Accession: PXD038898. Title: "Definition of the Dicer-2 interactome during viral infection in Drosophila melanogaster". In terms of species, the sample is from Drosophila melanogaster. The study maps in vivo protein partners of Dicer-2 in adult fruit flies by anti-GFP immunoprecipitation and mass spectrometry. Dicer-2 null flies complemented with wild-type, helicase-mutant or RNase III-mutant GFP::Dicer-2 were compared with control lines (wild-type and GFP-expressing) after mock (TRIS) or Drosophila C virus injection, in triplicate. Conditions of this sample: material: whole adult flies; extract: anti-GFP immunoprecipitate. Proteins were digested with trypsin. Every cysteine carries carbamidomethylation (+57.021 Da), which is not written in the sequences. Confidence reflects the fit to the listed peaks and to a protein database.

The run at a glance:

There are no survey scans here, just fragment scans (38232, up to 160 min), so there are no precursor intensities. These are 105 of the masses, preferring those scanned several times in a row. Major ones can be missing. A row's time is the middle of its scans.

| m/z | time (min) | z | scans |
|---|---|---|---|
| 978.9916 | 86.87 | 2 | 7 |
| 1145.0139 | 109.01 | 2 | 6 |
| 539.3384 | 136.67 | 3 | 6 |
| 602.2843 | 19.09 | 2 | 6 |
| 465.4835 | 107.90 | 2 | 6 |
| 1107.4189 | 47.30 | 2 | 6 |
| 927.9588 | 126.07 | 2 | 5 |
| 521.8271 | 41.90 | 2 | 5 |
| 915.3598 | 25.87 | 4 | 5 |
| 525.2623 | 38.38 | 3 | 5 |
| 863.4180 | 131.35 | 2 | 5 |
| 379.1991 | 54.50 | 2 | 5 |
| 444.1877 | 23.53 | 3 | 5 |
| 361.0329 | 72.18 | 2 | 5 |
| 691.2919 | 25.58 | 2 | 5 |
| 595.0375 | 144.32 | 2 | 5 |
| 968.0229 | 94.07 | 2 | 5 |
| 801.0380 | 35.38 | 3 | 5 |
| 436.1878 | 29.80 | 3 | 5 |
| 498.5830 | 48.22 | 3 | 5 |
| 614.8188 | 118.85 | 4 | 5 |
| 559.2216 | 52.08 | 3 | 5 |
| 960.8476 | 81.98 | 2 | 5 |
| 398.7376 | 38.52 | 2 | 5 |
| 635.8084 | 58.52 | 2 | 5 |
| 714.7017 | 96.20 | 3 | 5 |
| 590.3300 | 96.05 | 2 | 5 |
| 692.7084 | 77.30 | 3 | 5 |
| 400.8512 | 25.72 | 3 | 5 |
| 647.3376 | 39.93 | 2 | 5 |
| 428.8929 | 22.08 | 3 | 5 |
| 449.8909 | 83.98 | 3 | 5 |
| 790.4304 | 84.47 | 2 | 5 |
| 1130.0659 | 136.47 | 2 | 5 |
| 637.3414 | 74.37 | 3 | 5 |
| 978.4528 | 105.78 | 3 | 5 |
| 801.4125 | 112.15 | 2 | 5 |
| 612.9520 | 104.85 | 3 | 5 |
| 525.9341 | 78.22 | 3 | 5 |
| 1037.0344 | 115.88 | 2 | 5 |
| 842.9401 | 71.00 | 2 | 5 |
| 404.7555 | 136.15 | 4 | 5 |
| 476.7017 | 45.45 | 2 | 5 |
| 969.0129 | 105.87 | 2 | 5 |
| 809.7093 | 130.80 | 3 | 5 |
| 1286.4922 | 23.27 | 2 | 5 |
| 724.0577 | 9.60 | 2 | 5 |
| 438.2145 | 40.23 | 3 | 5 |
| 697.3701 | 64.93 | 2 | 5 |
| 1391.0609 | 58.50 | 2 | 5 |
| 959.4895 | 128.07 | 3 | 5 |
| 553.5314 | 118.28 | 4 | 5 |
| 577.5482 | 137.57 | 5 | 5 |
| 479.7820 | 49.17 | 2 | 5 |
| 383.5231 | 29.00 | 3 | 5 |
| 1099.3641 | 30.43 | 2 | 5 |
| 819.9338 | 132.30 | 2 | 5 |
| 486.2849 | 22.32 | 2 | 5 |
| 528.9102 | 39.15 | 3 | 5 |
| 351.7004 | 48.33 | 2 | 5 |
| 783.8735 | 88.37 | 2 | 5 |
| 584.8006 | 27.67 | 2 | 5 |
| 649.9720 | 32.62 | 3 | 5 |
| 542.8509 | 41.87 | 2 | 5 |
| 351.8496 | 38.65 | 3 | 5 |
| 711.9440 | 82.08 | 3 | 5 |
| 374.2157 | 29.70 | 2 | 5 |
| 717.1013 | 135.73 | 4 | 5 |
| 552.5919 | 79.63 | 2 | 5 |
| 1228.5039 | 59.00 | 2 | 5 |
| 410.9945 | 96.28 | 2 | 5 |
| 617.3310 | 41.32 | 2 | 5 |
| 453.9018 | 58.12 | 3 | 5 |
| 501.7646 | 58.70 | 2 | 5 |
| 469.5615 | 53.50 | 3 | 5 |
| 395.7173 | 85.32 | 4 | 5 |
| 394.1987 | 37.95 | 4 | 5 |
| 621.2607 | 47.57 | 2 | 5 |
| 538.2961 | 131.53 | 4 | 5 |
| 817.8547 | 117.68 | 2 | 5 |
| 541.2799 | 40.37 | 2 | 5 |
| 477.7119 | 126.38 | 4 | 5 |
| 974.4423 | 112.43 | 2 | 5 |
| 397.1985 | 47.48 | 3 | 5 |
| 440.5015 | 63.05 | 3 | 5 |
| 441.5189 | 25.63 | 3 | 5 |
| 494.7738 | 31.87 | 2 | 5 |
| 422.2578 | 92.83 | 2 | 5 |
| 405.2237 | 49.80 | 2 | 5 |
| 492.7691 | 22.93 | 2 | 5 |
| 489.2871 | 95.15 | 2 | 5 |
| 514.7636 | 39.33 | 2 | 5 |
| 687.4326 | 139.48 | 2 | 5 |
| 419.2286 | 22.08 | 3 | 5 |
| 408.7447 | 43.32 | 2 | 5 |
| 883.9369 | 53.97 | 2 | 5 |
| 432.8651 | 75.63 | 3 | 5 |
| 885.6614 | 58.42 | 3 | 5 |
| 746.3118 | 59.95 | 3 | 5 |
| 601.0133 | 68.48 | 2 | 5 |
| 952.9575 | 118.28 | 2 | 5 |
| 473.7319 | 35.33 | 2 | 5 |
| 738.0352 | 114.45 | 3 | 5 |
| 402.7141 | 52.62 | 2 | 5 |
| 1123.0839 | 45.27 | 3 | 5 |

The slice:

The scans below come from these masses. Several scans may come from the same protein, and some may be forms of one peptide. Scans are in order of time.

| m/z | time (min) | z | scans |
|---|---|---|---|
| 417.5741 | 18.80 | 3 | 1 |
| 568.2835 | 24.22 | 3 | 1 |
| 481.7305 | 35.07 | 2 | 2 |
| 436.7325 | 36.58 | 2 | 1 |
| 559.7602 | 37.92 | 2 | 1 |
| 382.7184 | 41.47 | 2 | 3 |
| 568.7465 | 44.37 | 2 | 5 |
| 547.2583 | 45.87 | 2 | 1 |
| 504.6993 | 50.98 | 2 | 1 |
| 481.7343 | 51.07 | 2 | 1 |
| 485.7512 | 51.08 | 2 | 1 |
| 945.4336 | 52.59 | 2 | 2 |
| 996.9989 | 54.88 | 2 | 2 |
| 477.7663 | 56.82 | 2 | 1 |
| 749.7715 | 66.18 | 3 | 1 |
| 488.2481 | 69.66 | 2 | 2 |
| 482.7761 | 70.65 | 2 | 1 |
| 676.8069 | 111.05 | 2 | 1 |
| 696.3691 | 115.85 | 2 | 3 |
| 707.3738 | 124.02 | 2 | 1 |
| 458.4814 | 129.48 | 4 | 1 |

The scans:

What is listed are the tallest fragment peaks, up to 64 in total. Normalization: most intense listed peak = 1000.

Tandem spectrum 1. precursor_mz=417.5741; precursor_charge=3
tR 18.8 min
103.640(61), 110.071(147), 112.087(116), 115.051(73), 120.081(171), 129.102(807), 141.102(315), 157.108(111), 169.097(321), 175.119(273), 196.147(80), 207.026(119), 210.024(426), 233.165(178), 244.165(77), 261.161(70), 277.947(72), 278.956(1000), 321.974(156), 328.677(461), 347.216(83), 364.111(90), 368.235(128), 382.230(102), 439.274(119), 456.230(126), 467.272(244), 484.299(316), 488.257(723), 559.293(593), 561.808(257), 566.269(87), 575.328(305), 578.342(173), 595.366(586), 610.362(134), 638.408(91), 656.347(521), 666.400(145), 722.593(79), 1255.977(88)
Peak assignments:
y1	175.119
y5	488.257
y6	559.293
y7	656.347
y7²⁺	328.677
b5	467.272
b6	595.366
b8²⁺	382.230
y1-H2O	157.108
b6-NH3	578.342
a5	439.274
imm. R-NH3	112.087
Shortlist:
1. RPVGGKPAAGGQR (fairly confident, 90%)

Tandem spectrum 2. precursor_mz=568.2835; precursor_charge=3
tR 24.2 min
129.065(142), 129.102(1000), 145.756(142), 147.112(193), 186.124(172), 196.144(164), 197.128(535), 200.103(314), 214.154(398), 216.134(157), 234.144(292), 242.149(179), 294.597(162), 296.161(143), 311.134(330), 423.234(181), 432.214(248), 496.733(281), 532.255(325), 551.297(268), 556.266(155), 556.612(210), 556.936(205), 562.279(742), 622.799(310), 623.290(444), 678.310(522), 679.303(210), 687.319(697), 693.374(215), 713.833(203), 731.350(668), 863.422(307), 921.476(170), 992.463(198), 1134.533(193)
Peak assignments:
y1	147.112
y2	234.144
y6	678.310
y8	863.422
y8²⁺	432.214
y9	992.463
y9²⁺	496.733
y10²⁺	532.255
y11	1134.533
y14²⁺	731.350
b2	242.149
y1-H2O	129.102
y2-H2O	216.134
y12-H2O²⁺	622.799
y12-NH3²⁺	623.290
y13-NH3²⁺	687.319
b3-NH3	296.161
b4-H2O	423.234
b5-H2O	551.297
b7-H2O	693.374
a2	214.154
precursor-H2O³⁺	562.279
GK internal	186.124
AQ internal	200.103
Shortlist:
1. QLAQQAAEGKDSNQSK (confident, 99%)

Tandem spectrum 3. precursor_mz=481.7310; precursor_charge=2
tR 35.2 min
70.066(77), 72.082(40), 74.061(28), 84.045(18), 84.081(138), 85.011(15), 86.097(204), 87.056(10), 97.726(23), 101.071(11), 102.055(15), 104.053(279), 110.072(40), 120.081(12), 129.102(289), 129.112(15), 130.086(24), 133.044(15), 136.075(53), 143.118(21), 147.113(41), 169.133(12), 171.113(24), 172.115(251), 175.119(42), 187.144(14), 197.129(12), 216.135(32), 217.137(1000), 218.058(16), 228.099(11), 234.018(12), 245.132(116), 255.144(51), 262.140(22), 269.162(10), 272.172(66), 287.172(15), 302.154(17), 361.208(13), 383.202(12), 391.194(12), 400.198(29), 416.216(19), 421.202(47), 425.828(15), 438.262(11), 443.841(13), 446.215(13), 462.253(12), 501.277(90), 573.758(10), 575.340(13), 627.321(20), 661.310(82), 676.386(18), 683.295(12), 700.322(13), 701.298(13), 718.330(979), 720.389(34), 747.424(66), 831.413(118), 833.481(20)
Peak assignments:
y1	175.119
y2	272.172
y4	501.277
y5	661.310
y6	718.330
y7	831.413
b2	245.132
b3	302.154
y2-NH3	255.144
y3-NH3	383.202
y6-H2O	700.322
y6-NH3	701.298
a2	217.137
IG-CO internal	143.118
IG internal	171.113
GC internal	218.058
imm. P	70.066
imm. T	74.061
imm. Q-NH3	84.045
imm. L/I	86.097
imm. Q	101.071
imm. M	104.053
imm. R	129.112
imm. C(cam)	133.044
Shortlist:
1. MIGCTQPR (confident, 99%)

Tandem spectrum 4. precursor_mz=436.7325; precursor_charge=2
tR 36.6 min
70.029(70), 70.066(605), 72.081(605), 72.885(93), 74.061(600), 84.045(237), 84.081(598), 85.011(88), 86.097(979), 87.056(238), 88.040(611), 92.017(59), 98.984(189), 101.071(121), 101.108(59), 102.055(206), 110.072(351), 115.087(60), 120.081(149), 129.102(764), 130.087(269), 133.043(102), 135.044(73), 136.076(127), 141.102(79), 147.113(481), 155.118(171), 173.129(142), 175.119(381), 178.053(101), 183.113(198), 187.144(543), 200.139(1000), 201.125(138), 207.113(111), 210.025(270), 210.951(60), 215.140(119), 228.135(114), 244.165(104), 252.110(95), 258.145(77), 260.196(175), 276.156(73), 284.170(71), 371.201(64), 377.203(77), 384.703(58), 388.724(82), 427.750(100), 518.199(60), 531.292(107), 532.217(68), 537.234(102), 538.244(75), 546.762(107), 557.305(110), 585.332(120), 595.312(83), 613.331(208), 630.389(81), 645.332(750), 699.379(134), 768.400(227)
Peak assignments: none made
Shortlist: no peptide assigned

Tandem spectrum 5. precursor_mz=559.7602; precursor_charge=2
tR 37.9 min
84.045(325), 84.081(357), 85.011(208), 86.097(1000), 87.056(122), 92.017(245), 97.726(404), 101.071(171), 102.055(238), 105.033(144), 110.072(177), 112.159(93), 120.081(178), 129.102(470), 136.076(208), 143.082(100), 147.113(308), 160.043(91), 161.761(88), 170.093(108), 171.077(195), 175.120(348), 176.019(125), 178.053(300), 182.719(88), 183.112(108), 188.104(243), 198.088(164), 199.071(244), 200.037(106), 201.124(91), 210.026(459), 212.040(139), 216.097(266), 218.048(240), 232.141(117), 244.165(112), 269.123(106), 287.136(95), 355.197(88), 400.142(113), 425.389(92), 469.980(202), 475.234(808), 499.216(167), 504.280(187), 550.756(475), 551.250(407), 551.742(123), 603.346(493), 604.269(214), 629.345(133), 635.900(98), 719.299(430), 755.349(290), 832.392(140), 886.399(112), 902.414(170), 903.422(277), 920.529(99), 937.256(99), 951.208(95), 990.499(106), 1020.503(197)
Peak assignments:
y1	147.113
y4	475.234
y5	604.269
y6	719.299
y7	832.392
y8	903.422
b2	216.097
b3	287.136
y1-H2O	129.102
y2-NH3	201.124
y8-NH3	886.399
b2-H2O	198.088
b2-NH3	199.071
b3-H2O	269.123
a1	101.071
a2	188.104
precursor-H2O²⁺	550.756
precursor-NH3²⁺	551.250
imm. E-H2O	84.045
imm. K-NH3	84.081
imm. L/I	86.097
imm. E	102.055
Shortlist:
1. QSALDEPCAK (confident, 99%)

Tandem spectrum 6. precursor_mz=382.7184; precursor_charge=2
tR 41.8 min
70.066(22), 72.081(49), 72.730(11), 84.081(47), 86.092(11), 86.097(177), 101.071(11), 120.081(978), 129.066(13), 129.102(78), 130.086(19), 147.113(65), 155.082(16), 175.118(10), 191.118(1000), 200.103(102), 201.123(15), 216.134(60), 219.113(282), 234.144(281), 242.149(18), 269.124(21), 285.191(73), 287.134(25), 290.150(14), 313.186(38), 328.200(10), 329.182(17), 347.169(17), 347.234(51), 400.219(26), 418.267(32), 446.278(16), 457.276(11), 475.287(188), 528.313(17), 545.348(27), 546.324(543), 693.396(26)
Peak assignments:
y1	147.113
y2	234.144
y4	418.267
y5	475.287
y6	546.324
y7	693.396
b2	219.113
b3	290.150
b4	347.169
y1-H2O	129.102
y1-NH3	130.086
y2-H2O	216.134
y4-NH3²⁺	201.123
y5-H2O	457.276
y6-H2O	528.313
a2	191.118
AG-CO internal	101.071
AG internal	129.066
AGA internal	200.103
GAI internal	242.149
AGAI internal	313.186
GAIS internal	329.182
imm. K-NH3	84.081
imm. L/I	86.097
imm. F	120.081
Shortlist:
1. AFAGAISK (confident, 99%)

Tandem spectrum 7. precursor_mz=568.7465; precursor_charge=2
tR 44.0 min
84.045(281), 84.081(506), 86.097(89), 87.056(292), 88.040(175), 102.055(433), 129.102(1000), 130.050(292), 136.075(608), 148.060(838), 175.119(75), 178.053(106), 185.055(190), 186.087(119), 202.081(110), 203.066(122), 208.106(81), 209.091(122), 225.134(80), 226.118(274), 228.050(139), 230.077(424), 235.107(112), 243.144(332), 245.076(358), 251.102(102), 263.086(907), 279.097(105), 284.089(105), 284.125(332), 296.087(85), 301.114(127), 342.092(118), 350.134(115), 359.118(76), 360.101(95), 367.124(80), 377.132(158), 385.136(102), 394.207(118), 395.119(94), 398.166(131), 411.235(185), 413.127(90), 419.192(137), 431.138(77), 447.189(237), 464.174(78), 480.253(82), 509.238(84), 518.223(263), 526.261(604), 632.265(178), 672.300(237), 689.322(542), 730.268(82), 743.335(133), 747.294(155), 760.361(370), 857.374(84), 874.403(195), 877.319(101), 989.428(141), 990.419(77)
Peak assignments:
y1	148.060
y2	263.086
y3	377.132
b2	243.144
b4	411.235
b5	526.261
b6	689.322
b7	760.361
b8	874.403
b9	989.428
y1-H2O	130.050
y2-H2O	245.076
y3-H2O	359.118
y3-NH3	360.101
y4-NH3	431.138
y8-NH3	877.319
b2-H2O	225.134
b2-NH3	226.118
b4-NH3	394.207
b5-NH3	509.238
b6-NH3	672.300
b7-NH3	743.335
b8-NH3	857.374
AN internal	186.087
ND-CO internal	202.081
ND internal	230.077
YA internal	235.107
DY-CO internal	251.102
DY internal	279.097
PAD internal	284.125
AND internal	301.114
ADY internal	350.134
NPAD internal	398.166
PADY internal	447.189
DYAN internal	464.174
PADYA internal	518.223
PADYAN internal	632.265
imm. E-H2O	84.045
imm. K-NH3	84.081
imm. N	87.056
imm. D	88.040
imm. E	102.055
imm. Y	136.075
Shortlist:
1. KNPADYANDE (confident, 99%)

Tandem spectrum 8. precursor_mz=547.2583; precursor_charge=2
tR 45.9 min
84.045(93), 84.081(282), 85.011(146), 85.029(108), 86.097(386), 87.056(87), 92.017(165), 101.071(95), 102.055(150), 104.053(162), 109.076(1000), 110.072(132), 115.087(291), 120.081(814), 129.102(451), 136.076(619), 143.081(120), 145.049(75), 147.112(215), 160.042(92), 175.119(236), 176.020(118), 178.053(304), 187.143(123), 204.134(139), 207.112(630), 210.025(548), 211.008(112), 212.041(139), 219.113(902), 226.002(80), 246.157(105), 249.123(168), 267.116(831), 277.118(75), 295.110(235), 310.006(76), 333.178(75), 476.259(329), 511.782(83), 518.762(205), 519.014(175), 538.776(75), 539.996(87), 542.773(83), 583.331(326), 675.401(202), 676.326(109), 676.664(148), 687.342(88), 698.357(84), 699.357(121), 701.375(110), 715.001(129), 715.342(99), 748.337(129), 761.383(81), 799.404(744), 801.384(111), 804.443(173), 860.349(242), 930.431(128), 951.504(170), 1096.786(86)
Peak assignments:
y1	175.119
y5	583.331
y6	698.357
y7	799.404
b2	295.110
a2	267.116
imm. L/I	86.097
imm. M	104.053
imm. H	110.072
imm. Y	136.076
Shortlist:
1. YMTDGTLHR (confident, 99%)

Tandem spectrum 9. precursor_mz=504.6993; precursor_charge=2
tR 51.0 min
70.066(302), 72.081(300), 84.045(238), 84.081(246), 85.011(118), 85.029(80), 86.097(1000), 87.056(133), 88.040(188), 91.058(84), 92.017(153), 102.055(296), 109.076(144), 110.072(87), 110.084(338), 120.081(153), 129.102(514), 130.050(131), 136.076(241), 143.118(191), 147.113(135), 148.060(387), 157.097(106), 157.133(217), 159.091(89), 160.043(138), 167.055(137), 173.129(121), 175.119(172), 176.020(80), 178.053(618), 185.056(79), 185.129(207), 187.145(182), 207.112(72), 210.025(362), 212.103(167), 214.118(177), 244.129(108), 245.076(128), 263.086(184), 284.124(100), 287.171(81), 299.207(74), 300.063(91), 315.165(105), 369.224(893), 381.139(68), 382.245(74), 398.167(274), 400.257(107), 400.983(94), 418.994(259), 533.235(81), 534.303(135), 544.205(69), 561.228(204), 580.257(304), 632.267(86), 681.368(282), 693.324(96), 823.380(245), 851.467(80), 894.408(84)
Compared with scan 7, the neutral mass is about 128.09 Da lighter. The peaks in common include scan 7's y1 and y2. Shifted by that mass: scan 7's b5 to 398.167 (b4 here), b6 to 561.228 (b5 here), b7 to 632.267 (b6 here).
Peak assignments:
y1	148.060
y2	263.086
b2	212.103
b4	398.167
b5	561.228
b6	632.267
y1-H2O	130.050
y2-H2O	245.076
b4-NH3	381.139
b5-NH3	544.205
a1	87.056
a5	533.235
imm. P	70.066
imm. E-H2O	84.045
imm. D	88.040
imm. E	102.055
imm. Y	136.076
Shortlist:
1. NPADYANDE (confident, 99%)

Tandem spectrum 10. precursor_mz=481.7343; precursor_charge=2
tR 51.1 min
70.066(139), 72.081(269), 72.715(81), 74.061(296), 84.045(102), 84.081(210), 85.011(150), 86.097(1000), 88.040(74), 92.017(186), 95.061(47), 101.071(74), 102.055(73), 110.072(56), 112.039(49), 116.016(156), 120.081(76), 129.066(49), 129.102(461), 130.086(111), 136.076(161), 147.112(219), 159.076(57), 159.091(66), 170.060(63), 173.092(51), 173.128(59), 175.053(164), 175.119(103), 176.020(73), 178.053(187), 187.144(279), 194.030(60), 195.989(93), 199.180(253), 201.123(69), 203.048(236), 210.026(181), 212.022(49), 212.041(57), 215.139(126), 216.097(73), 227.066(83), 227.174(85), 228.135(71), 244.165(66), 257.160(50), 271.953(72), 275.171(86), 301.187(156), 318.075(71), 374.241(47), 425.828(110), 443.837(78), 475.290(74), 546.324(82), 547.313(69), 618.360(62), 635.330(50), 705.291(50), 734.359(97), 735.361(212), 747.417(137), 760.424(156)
Peak assignments:
y1	147.112
y2	275.171
y3	374.241
y4	475.290
y5	546.324
y7	760.424
b1	203.048
b2	318.075
y1-H2O	129.102
y1-NH3	130.086
y2-H2O	257.160
a1	175.053
imm. V	72.081
imm. T	74.061
imm. Q-NH3	84.045
imm. K-NH3	84.081
imm. D	88.040
imm. Q	101.071
Shortlist:
1. (+42.01)-CDVATVQK (confident, 99%)

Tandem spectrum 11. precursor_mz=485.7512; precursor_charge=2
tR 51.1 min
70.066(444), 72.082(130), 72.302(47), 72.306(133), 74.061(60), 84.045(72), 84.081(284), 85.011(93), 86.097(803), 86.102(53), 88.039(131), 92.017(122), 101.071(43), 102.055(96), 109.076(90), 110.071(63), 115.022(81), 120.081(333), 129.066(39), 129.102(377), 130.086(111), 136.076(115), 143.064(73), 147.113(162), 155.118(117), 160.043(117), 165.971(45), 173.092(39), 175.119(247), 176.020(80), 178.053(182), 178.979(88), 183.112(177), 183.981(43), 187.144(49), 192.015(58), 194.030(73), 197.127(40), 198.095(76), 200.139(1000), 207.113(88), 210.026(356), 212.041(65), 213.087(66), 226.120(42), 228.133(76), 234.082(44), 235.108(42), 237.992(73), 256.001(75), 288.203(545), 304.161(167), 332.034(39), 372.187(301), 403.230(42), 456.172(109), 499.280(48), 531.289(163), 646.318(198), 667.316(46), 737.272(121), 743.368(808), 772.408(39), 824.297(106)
Peak assignments:
y1	175.119
y2	288.203
y3	403.230
y4	531.289
y5	646.318
y6	743.368
y6²⁺	372.187
b2	228.133
a2	200.139
PD internal	213.087
PDQD internal	456.172
imm. P	70.066
imm. Q-NH3	84.045
imm. L/I	86.097
imm. D	88.039
imm. Q	101.071
Shortlist:
1. NLPDQDIR (confident, 99%)

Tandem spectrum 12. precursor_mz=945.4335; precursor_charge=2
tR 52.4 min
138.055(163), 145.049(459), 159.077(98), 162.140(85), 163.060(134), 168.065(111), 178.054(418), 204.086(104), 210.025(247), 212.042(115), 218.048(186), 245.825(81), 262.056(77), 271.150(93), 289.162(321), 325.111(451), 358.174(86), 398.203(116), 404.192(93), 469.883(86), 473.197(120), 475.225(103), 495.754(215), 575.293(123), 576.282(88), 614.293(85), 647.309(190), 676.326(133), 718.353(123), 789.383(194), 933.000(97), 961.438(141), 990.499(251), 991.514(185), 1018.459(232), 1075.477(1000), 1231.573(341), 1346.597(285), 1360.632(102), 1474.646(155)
Peak assignments:
y2	289.162
y3	404.192
y4	475.225
y5	576.282
y6	647.309
y7	718.353
y8	789.383
y10	961.438
y11	1018.459
y12	1075.477
y14	1231.573
y15	1346.597
y16	1474.646
y2-H2O	271.150
b5-H2O	398.203
TG internal	159.077
TGAQ internal	358.174
Shortlist:
1. SVTGAQDGVGGGDAAATADNR (confident, 99%)

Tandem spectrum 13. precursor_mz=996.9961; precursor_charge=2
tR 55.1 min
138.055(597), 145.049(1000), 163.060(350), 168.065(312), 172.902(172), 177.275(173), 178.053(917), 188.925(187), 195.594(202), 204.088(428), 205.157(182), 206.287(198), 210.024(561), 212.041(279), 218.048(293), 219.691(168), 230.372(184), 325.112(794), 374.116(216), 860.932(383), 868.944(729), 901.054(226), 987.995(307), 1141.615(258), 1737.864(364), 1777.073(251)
Peak assignments: none made
Shortlist: no peptide assigned

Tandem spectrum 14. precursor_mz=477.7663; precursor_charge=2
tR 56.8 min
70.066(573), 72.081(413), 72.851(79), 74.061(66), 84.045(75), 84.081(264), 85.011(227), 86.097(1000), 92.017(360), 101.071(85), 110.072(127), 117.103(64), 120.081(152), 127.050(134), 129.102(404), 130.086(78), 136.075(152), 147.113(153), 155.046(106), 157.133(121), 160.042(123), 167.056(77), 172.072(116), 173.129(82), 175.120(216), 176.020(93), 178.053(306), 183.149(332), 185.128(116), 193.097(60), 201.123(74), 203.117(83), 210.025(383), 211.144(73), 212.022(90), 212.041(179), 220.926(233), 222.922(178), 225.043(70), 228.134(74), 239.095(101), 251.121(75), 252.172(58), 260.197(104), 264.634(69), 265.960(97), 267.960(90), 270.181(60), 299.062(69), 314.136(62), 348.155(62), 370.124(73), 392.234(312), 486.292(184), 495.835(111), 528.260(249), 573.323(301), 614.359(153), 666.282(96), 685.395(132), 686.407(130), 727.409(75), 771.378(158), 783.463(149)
Peak assignments:
y1	147.113
y2	260.197
y4	486.292
y5	573.323
y6	686.407
y7	783.463
y7²⁺	392.234
b2	172.072
y1-H2O	129.102
y1-NH3	130.086
b2-NH3	155.046
SPE internal	314.136
imm. P	70.066
imm. E-H2O	84.045
imm. K-NH3	84.081
imm. L/I	86.097
Shortlist:
1. GNPISPELK (confident, 99%)

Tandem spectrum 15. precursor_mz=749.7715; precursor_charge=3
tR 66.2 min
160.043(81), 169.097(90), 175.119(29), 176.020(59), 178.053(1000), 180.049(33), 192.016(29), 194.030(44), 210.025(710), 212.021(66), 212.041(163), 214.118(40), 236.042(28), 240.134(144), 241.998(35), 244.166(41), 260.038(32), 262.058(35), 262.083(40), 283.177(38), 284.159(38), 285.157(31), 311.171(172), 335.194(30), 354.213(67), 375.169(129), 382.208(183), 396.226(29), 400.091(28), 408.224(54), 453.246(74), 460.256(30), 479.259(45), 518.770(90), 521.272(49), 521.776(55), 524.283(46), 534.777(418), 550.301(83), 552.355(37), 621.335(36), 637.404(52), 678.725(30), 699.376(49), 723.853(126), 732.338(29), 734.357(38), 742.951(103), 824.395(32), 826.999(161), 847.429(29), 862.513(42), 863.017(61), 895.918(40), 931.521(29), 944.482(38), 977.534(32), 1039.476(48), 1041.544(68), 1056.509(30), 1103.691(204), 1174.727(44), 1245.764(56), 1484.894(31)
Peak assignments:
y2	244.166
y6	637.404
y11	1103.691
y11²⁺	552.355
y12	1174.727
y13	1245.764
y16	1484.894
y16²⁺	742.951
y18²⁺	826.999
y19²⁺	862.513
b3	214.118
b4	311.171
b5	382.208
b6	453.246
b7	524.283
a4	283.177
a5	354.213
AAP internal	240.134
AAAA internal	285.157
PAPAA internal	408.224
PAAAAP internal	479.259
y19²⁺+i	863.017
Shortlist:
1. AAAPAAAAPAPAAAAPAVAKPAPKPK (fairly confident, 90%)

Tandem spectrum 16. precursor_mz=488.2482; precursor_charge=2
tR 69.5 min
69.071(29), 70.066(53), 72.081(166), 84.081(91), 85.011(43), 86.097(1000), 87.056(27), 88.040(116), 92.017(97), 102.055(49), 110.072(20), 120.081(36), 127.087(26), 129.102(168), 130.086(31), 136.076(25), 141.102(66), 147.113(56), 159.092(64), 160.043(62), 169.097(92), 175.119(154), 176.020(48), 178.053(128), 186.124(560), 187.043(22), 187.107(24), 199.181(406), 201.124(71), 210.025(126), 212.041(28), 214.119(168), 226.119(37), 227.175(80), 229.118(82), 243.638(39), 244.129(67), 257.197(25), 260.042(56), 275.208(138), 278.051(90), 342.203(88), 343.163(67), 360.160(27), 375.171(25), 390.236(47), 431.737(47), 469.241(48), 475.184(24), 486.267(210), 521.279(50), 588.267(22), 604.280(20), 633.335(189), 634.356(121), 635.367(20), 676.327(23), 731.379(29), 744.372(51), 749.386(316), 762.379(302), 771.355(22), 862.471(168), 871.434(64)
Peak assignments:
y1	175.119
y4	486.267
y4²⁺	243.638
y5	633.335
y6	762.379
b2	214.119
b3	343.163
y4-NH3	469.241
y6-H2O	744.372
a1	87.056
a2	186.124
imm. P	70.066
imm. V	72.081
imm. D	88.040
imm. E	102.055
imm. F	120.081
Shortlist:
1. NVEFPVDR (confident, 98%)
Looks chimeric with: ILDLMDKK/2 at m/z 488.28, with y1 147.113, b2 227.175, y2 275.208, b3 342.203, y3 390.236, y4 521.279, y5 634.356, y6 749.386, y7 862.471

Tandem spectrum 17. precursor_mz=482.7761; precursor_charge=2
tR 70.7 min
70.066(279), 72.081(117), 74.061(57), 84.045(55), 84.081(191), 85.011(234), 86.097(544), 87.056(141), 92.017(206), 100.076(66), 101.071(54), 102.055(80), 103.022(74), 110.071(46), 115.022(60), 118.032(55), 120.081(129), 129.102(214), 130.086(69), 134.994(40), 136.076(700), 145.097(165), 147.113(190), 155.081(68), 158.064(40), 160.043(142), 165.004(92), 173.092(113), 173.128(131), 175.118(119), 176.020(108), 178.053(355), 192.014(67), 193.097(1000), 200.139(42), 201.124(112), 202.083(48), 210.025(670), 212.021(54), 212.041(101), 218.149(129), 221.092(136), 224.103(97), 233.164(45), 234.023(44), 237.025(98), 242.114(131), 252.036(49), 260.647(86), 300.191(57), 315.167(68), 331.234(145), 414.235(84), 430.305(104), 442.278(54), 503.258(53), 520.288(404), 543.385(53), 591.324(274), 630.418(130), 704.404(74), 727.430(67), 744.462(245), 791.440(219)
Peak assignments:
y1	147.113
y2	218.149
y3	331.234
y4	430.305
y5	543.385
y6	630.418
y7	744.462
b2	221.092
y1-H2O	129.102
y1-NH3	130.086
y2-H2O	200.139
y2-NH3	201.124
y7-NH3	727.430
a2	193.097
SLV internal	300.191
NSL internal	315.167
NSLV internal	414.235
imm. V	72.081
imm. K-NH3	84.081
imm. L/I	86.097
imm. N	87.056
imm. Y	136.076
Shortlist:
1. GYNSLVLAK (confident, 99%)

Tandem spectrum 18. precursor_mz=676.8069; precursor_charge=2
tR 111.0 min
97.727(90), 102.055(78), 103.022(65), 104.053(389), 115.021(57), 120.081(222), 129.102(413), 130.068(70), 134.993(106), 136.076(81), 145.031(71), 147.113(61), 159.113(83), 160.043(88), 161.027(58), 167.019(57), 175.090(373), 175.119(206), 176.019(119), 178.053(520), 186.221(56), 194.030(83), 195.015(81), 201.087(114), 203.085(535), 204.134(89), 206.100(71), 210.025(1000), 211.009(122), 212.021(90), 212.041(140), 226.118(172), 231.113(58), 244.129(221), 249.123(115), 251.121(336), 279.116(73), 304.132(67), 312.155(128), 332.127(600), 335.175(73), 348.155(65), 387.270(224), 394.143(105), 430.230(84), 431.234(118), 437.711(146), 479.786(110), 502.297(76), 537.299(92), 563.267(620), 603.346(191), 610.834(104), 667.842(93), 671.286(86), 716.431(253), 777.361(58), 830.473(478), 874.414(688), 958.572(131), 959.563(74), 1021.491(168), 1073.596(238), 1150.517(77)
Peak assignments:
y1	147.113
y2	204.134
y3	335.175
y5	563.267
y7	777.361
y8	874.414
y8²⁺	437.711
y9	1021.491
y10	1150.517
b2	203.085
b3	332.127
y1-H2O	129.102
a2	175.090
a3	304.132
PVD internal	312.155
AEF internal	348.155
PVDPMM internal	671.286
imm. E	102.055
imm. M	104.053
imm. F	120.081
Shortlist:
1. MAEFPVDPMMGK (confident, 99%)
Looks chimeric with: MFDKNLTDLVR/2 at m/z 676.35, with y1 175.119, b2 279.116, y3 387.270, b3 394.143, y4 502.297, y5 603.346, y6 716.431, y7 830.473, y8 958.572, y9 1073.596

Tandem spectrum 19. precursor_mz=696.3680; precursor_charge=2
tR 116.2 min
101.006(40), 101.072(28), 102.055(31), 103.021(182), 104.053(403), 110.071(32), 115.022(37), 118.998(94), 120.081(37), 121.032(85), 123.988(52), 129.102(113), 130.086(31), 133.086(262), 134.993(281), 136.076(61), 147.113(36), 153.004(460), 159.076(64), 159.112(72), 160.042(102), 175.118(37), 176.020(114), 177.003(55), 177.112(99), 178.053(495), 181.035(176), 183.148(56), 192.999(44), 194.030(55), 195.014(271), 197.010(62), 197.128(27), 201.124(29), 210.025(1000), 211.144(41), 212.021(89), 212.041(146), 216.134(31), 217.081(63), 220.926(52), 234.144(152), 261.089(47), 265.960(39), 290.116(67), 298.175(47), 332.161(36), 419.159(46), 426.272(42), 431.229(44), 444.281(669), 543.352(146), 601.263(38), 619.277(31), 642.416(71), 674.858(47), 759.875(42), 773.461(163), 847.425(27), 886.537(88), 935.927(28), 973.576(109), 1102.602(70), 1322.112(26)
Peak assignments:
y1	147.113
y2	234.144
y4	444.281
y5	543.352
y6	642.416
y7	773.461
y8	886.537
y9	973.576
y10	1102.602
b2	159.076
b3	290.116
b4	419.159
b6	619.277
y1-H2O	129.102
y1-NH3	130.086
y2-H2O	216.134
y4-H2O	426.272
b6-H2O	601.263
PIS internal	298.175
SLM internal	332.161
SLMV internal	431.229
imm. E	102.055
imm. M	104.053
Shortlist:
1. TGMESLMVVPISK (confident, 99%)

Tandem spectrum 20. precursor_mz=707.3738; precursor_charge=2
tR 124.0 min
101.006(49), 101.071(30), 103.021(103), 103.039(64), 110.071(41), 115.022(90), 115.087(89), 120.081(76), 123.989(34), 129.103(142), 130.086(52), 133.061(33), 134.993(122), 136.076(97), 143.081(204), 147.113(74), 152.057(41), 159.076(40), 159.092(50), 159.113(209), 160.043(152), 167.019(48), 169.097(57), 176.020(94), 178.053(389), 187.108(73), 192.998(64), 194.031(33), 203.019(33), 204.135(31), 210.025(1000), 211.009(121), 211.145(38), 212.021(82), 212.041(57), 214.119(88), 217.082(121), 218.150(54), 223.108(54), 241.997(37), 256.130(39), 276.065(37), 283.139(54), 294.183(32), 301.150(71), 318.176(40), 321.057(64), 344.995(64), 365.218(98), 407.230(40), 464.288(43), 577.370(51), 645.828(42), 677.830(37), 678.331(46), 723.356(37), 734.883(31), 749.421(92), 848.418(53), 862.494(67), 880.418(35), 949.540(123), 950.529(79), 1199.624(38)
Peak assignments:
y1	147.113
y2	218.150
y3	365.218
y4	464.288
y5	577.370
y7	749.421
y8	862.494
y9	949.540
y11	1199.624
b2	143.081
b3	214.119
b4	301.150
y1-H2O	129.103
y1-NH3	130.086
b4-H2O	283.139
a2	115.087
imm. F	120.081
imm. Y	136.076
Shortlist:
1. AAASYSIGDLVFAK as its M+1 isotope (confident, 99%)

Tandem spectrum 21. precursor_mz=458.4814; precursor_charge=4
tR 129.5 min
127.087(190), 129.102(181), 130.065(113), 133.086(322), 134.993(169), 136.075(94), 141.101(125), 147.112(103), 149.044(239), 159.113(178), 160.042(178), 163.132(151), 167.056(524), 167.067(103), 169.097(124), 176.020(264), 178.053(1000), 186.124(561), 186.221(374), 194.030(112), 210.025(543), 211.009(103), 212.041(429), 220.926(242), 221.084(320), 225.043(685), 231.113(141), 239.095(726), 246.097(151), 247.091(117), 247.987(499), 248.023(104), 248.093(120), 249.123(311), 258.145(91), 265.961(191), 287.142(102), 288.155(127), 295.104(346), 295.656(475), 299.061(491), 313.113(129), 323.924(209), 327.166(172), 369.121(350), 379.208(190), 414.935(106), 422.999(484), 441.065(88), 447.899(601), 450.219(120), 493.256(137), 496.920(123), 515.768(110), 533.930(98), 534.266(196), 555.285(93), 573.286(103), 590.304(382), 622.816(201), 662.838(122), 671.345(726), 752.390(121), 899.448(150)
Peak assignments:
y3	379.208
y4	493.256
y5	590.304
y5²⁺	295.656
y8²⁺	515.768
y9²⁺	573.286
y10²⁺	622.816
y11²⁺	671.345
y11³⁺	447.899
y12³⁺	496.920
b13³⁺	533.930
y5-NH3²⁺	287.142
y11-NH3²⁺	662.838
a2	186.124
Shortlist:
1. NVEFPVDRFHPNFGR (confident, 99%)

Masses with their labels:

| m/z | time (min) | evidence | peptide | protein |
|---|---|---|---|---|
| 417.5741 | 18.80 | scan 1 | RPVGGKPAAGGQR | Ref1 |
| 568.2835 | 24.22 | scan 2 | QLAQQAAEGKDSNQSK | tho2 |
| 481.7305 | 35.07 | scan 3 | MIGCTQPR | l(2)37Cb |
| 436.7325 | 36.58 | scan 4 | unknown | - |
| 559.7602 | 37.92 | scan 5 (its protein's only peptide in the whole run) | QSALDEPCAK | Glg1 (rests on one peptide) |
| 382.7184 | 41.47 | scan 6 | AFAGAISK | UQCR-Q |
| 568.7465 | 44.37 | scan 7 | KNPADYANDE | UQCR-Q |
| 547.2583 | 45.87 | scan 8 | YMTDGTLHR | l(2)37Cb |
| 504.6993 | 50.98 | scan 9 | NPADYANDE | UQCR-Q |
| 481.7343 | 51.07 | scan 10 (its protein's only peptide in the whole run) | (+42.01)-CDVATVQK | AIMP3 (rests on one peptide) |
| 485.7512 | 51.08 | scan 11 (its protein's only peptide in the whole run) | NLPDQDIR | Cadps (rests on one peptide) |
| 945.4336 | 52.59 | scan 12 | SVTGAQDGVGGGDAAATADNR | tho2 |
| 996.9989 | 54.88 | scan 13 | unknown | - |
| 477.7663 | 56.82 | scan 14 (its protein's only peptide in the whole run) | GNPISPELK | Ptcd3 (rests on one peptide) |
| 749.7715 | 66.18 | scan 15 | AAAPAAAAPAPAAAAPAVAKPAPKPK | RpL22 |
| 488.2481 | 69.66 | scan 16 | NVEFPVDR | RnpS1 |
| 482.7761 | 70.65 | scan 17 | GYNSLVLAK | Jasper |
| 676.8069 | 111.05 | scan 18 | MAEFPVDPMMGK | l(2)37Cb |
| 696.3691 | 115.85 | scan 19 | TGMESLMVVPISK | l(2)37Cb |
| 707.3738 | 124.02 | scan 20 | AAASYSIGDLVFAK as its M+1 isotope | Jasper |
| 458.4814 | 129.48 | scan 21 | NVEFPVDRFHPNFGR | RnpS1 |

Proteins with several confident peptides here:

- Scans 2 and 12: 2 peptides of THO complex subunit 2 (tho2, E2QCS8). These scans cover residues 16-36 and 973-988 of its 1642 residues.
- Scans 3, 8, 18 and 19: 4 peptides of RNA helicase (l(2)37Cb, Q9VIZ3). These scans cover residues 300-307, 348-356, 557-569 and 668-679 of its 894 residues.
- Scans 6, 7 and 9: 3 peptides of Cytochrome b-c1 complex subunit 8 (UQCR-Q, Q9VVH5). These scans cover residues 33-40 and 80-89 of its 89 residues.
- Scans 16 and 21: 2 peptides of LD23870p (RnpS1, Q9VHC0). These scans cover residues 247-261 of its 374 residues.
- Scans 17 and 20: 2 peptides of JIL-1 anchoring and stabilizing protein, isoform A (Jasper, Q9VAA9). These scans cover residues 6-19 and 456-464 of its 475 residues.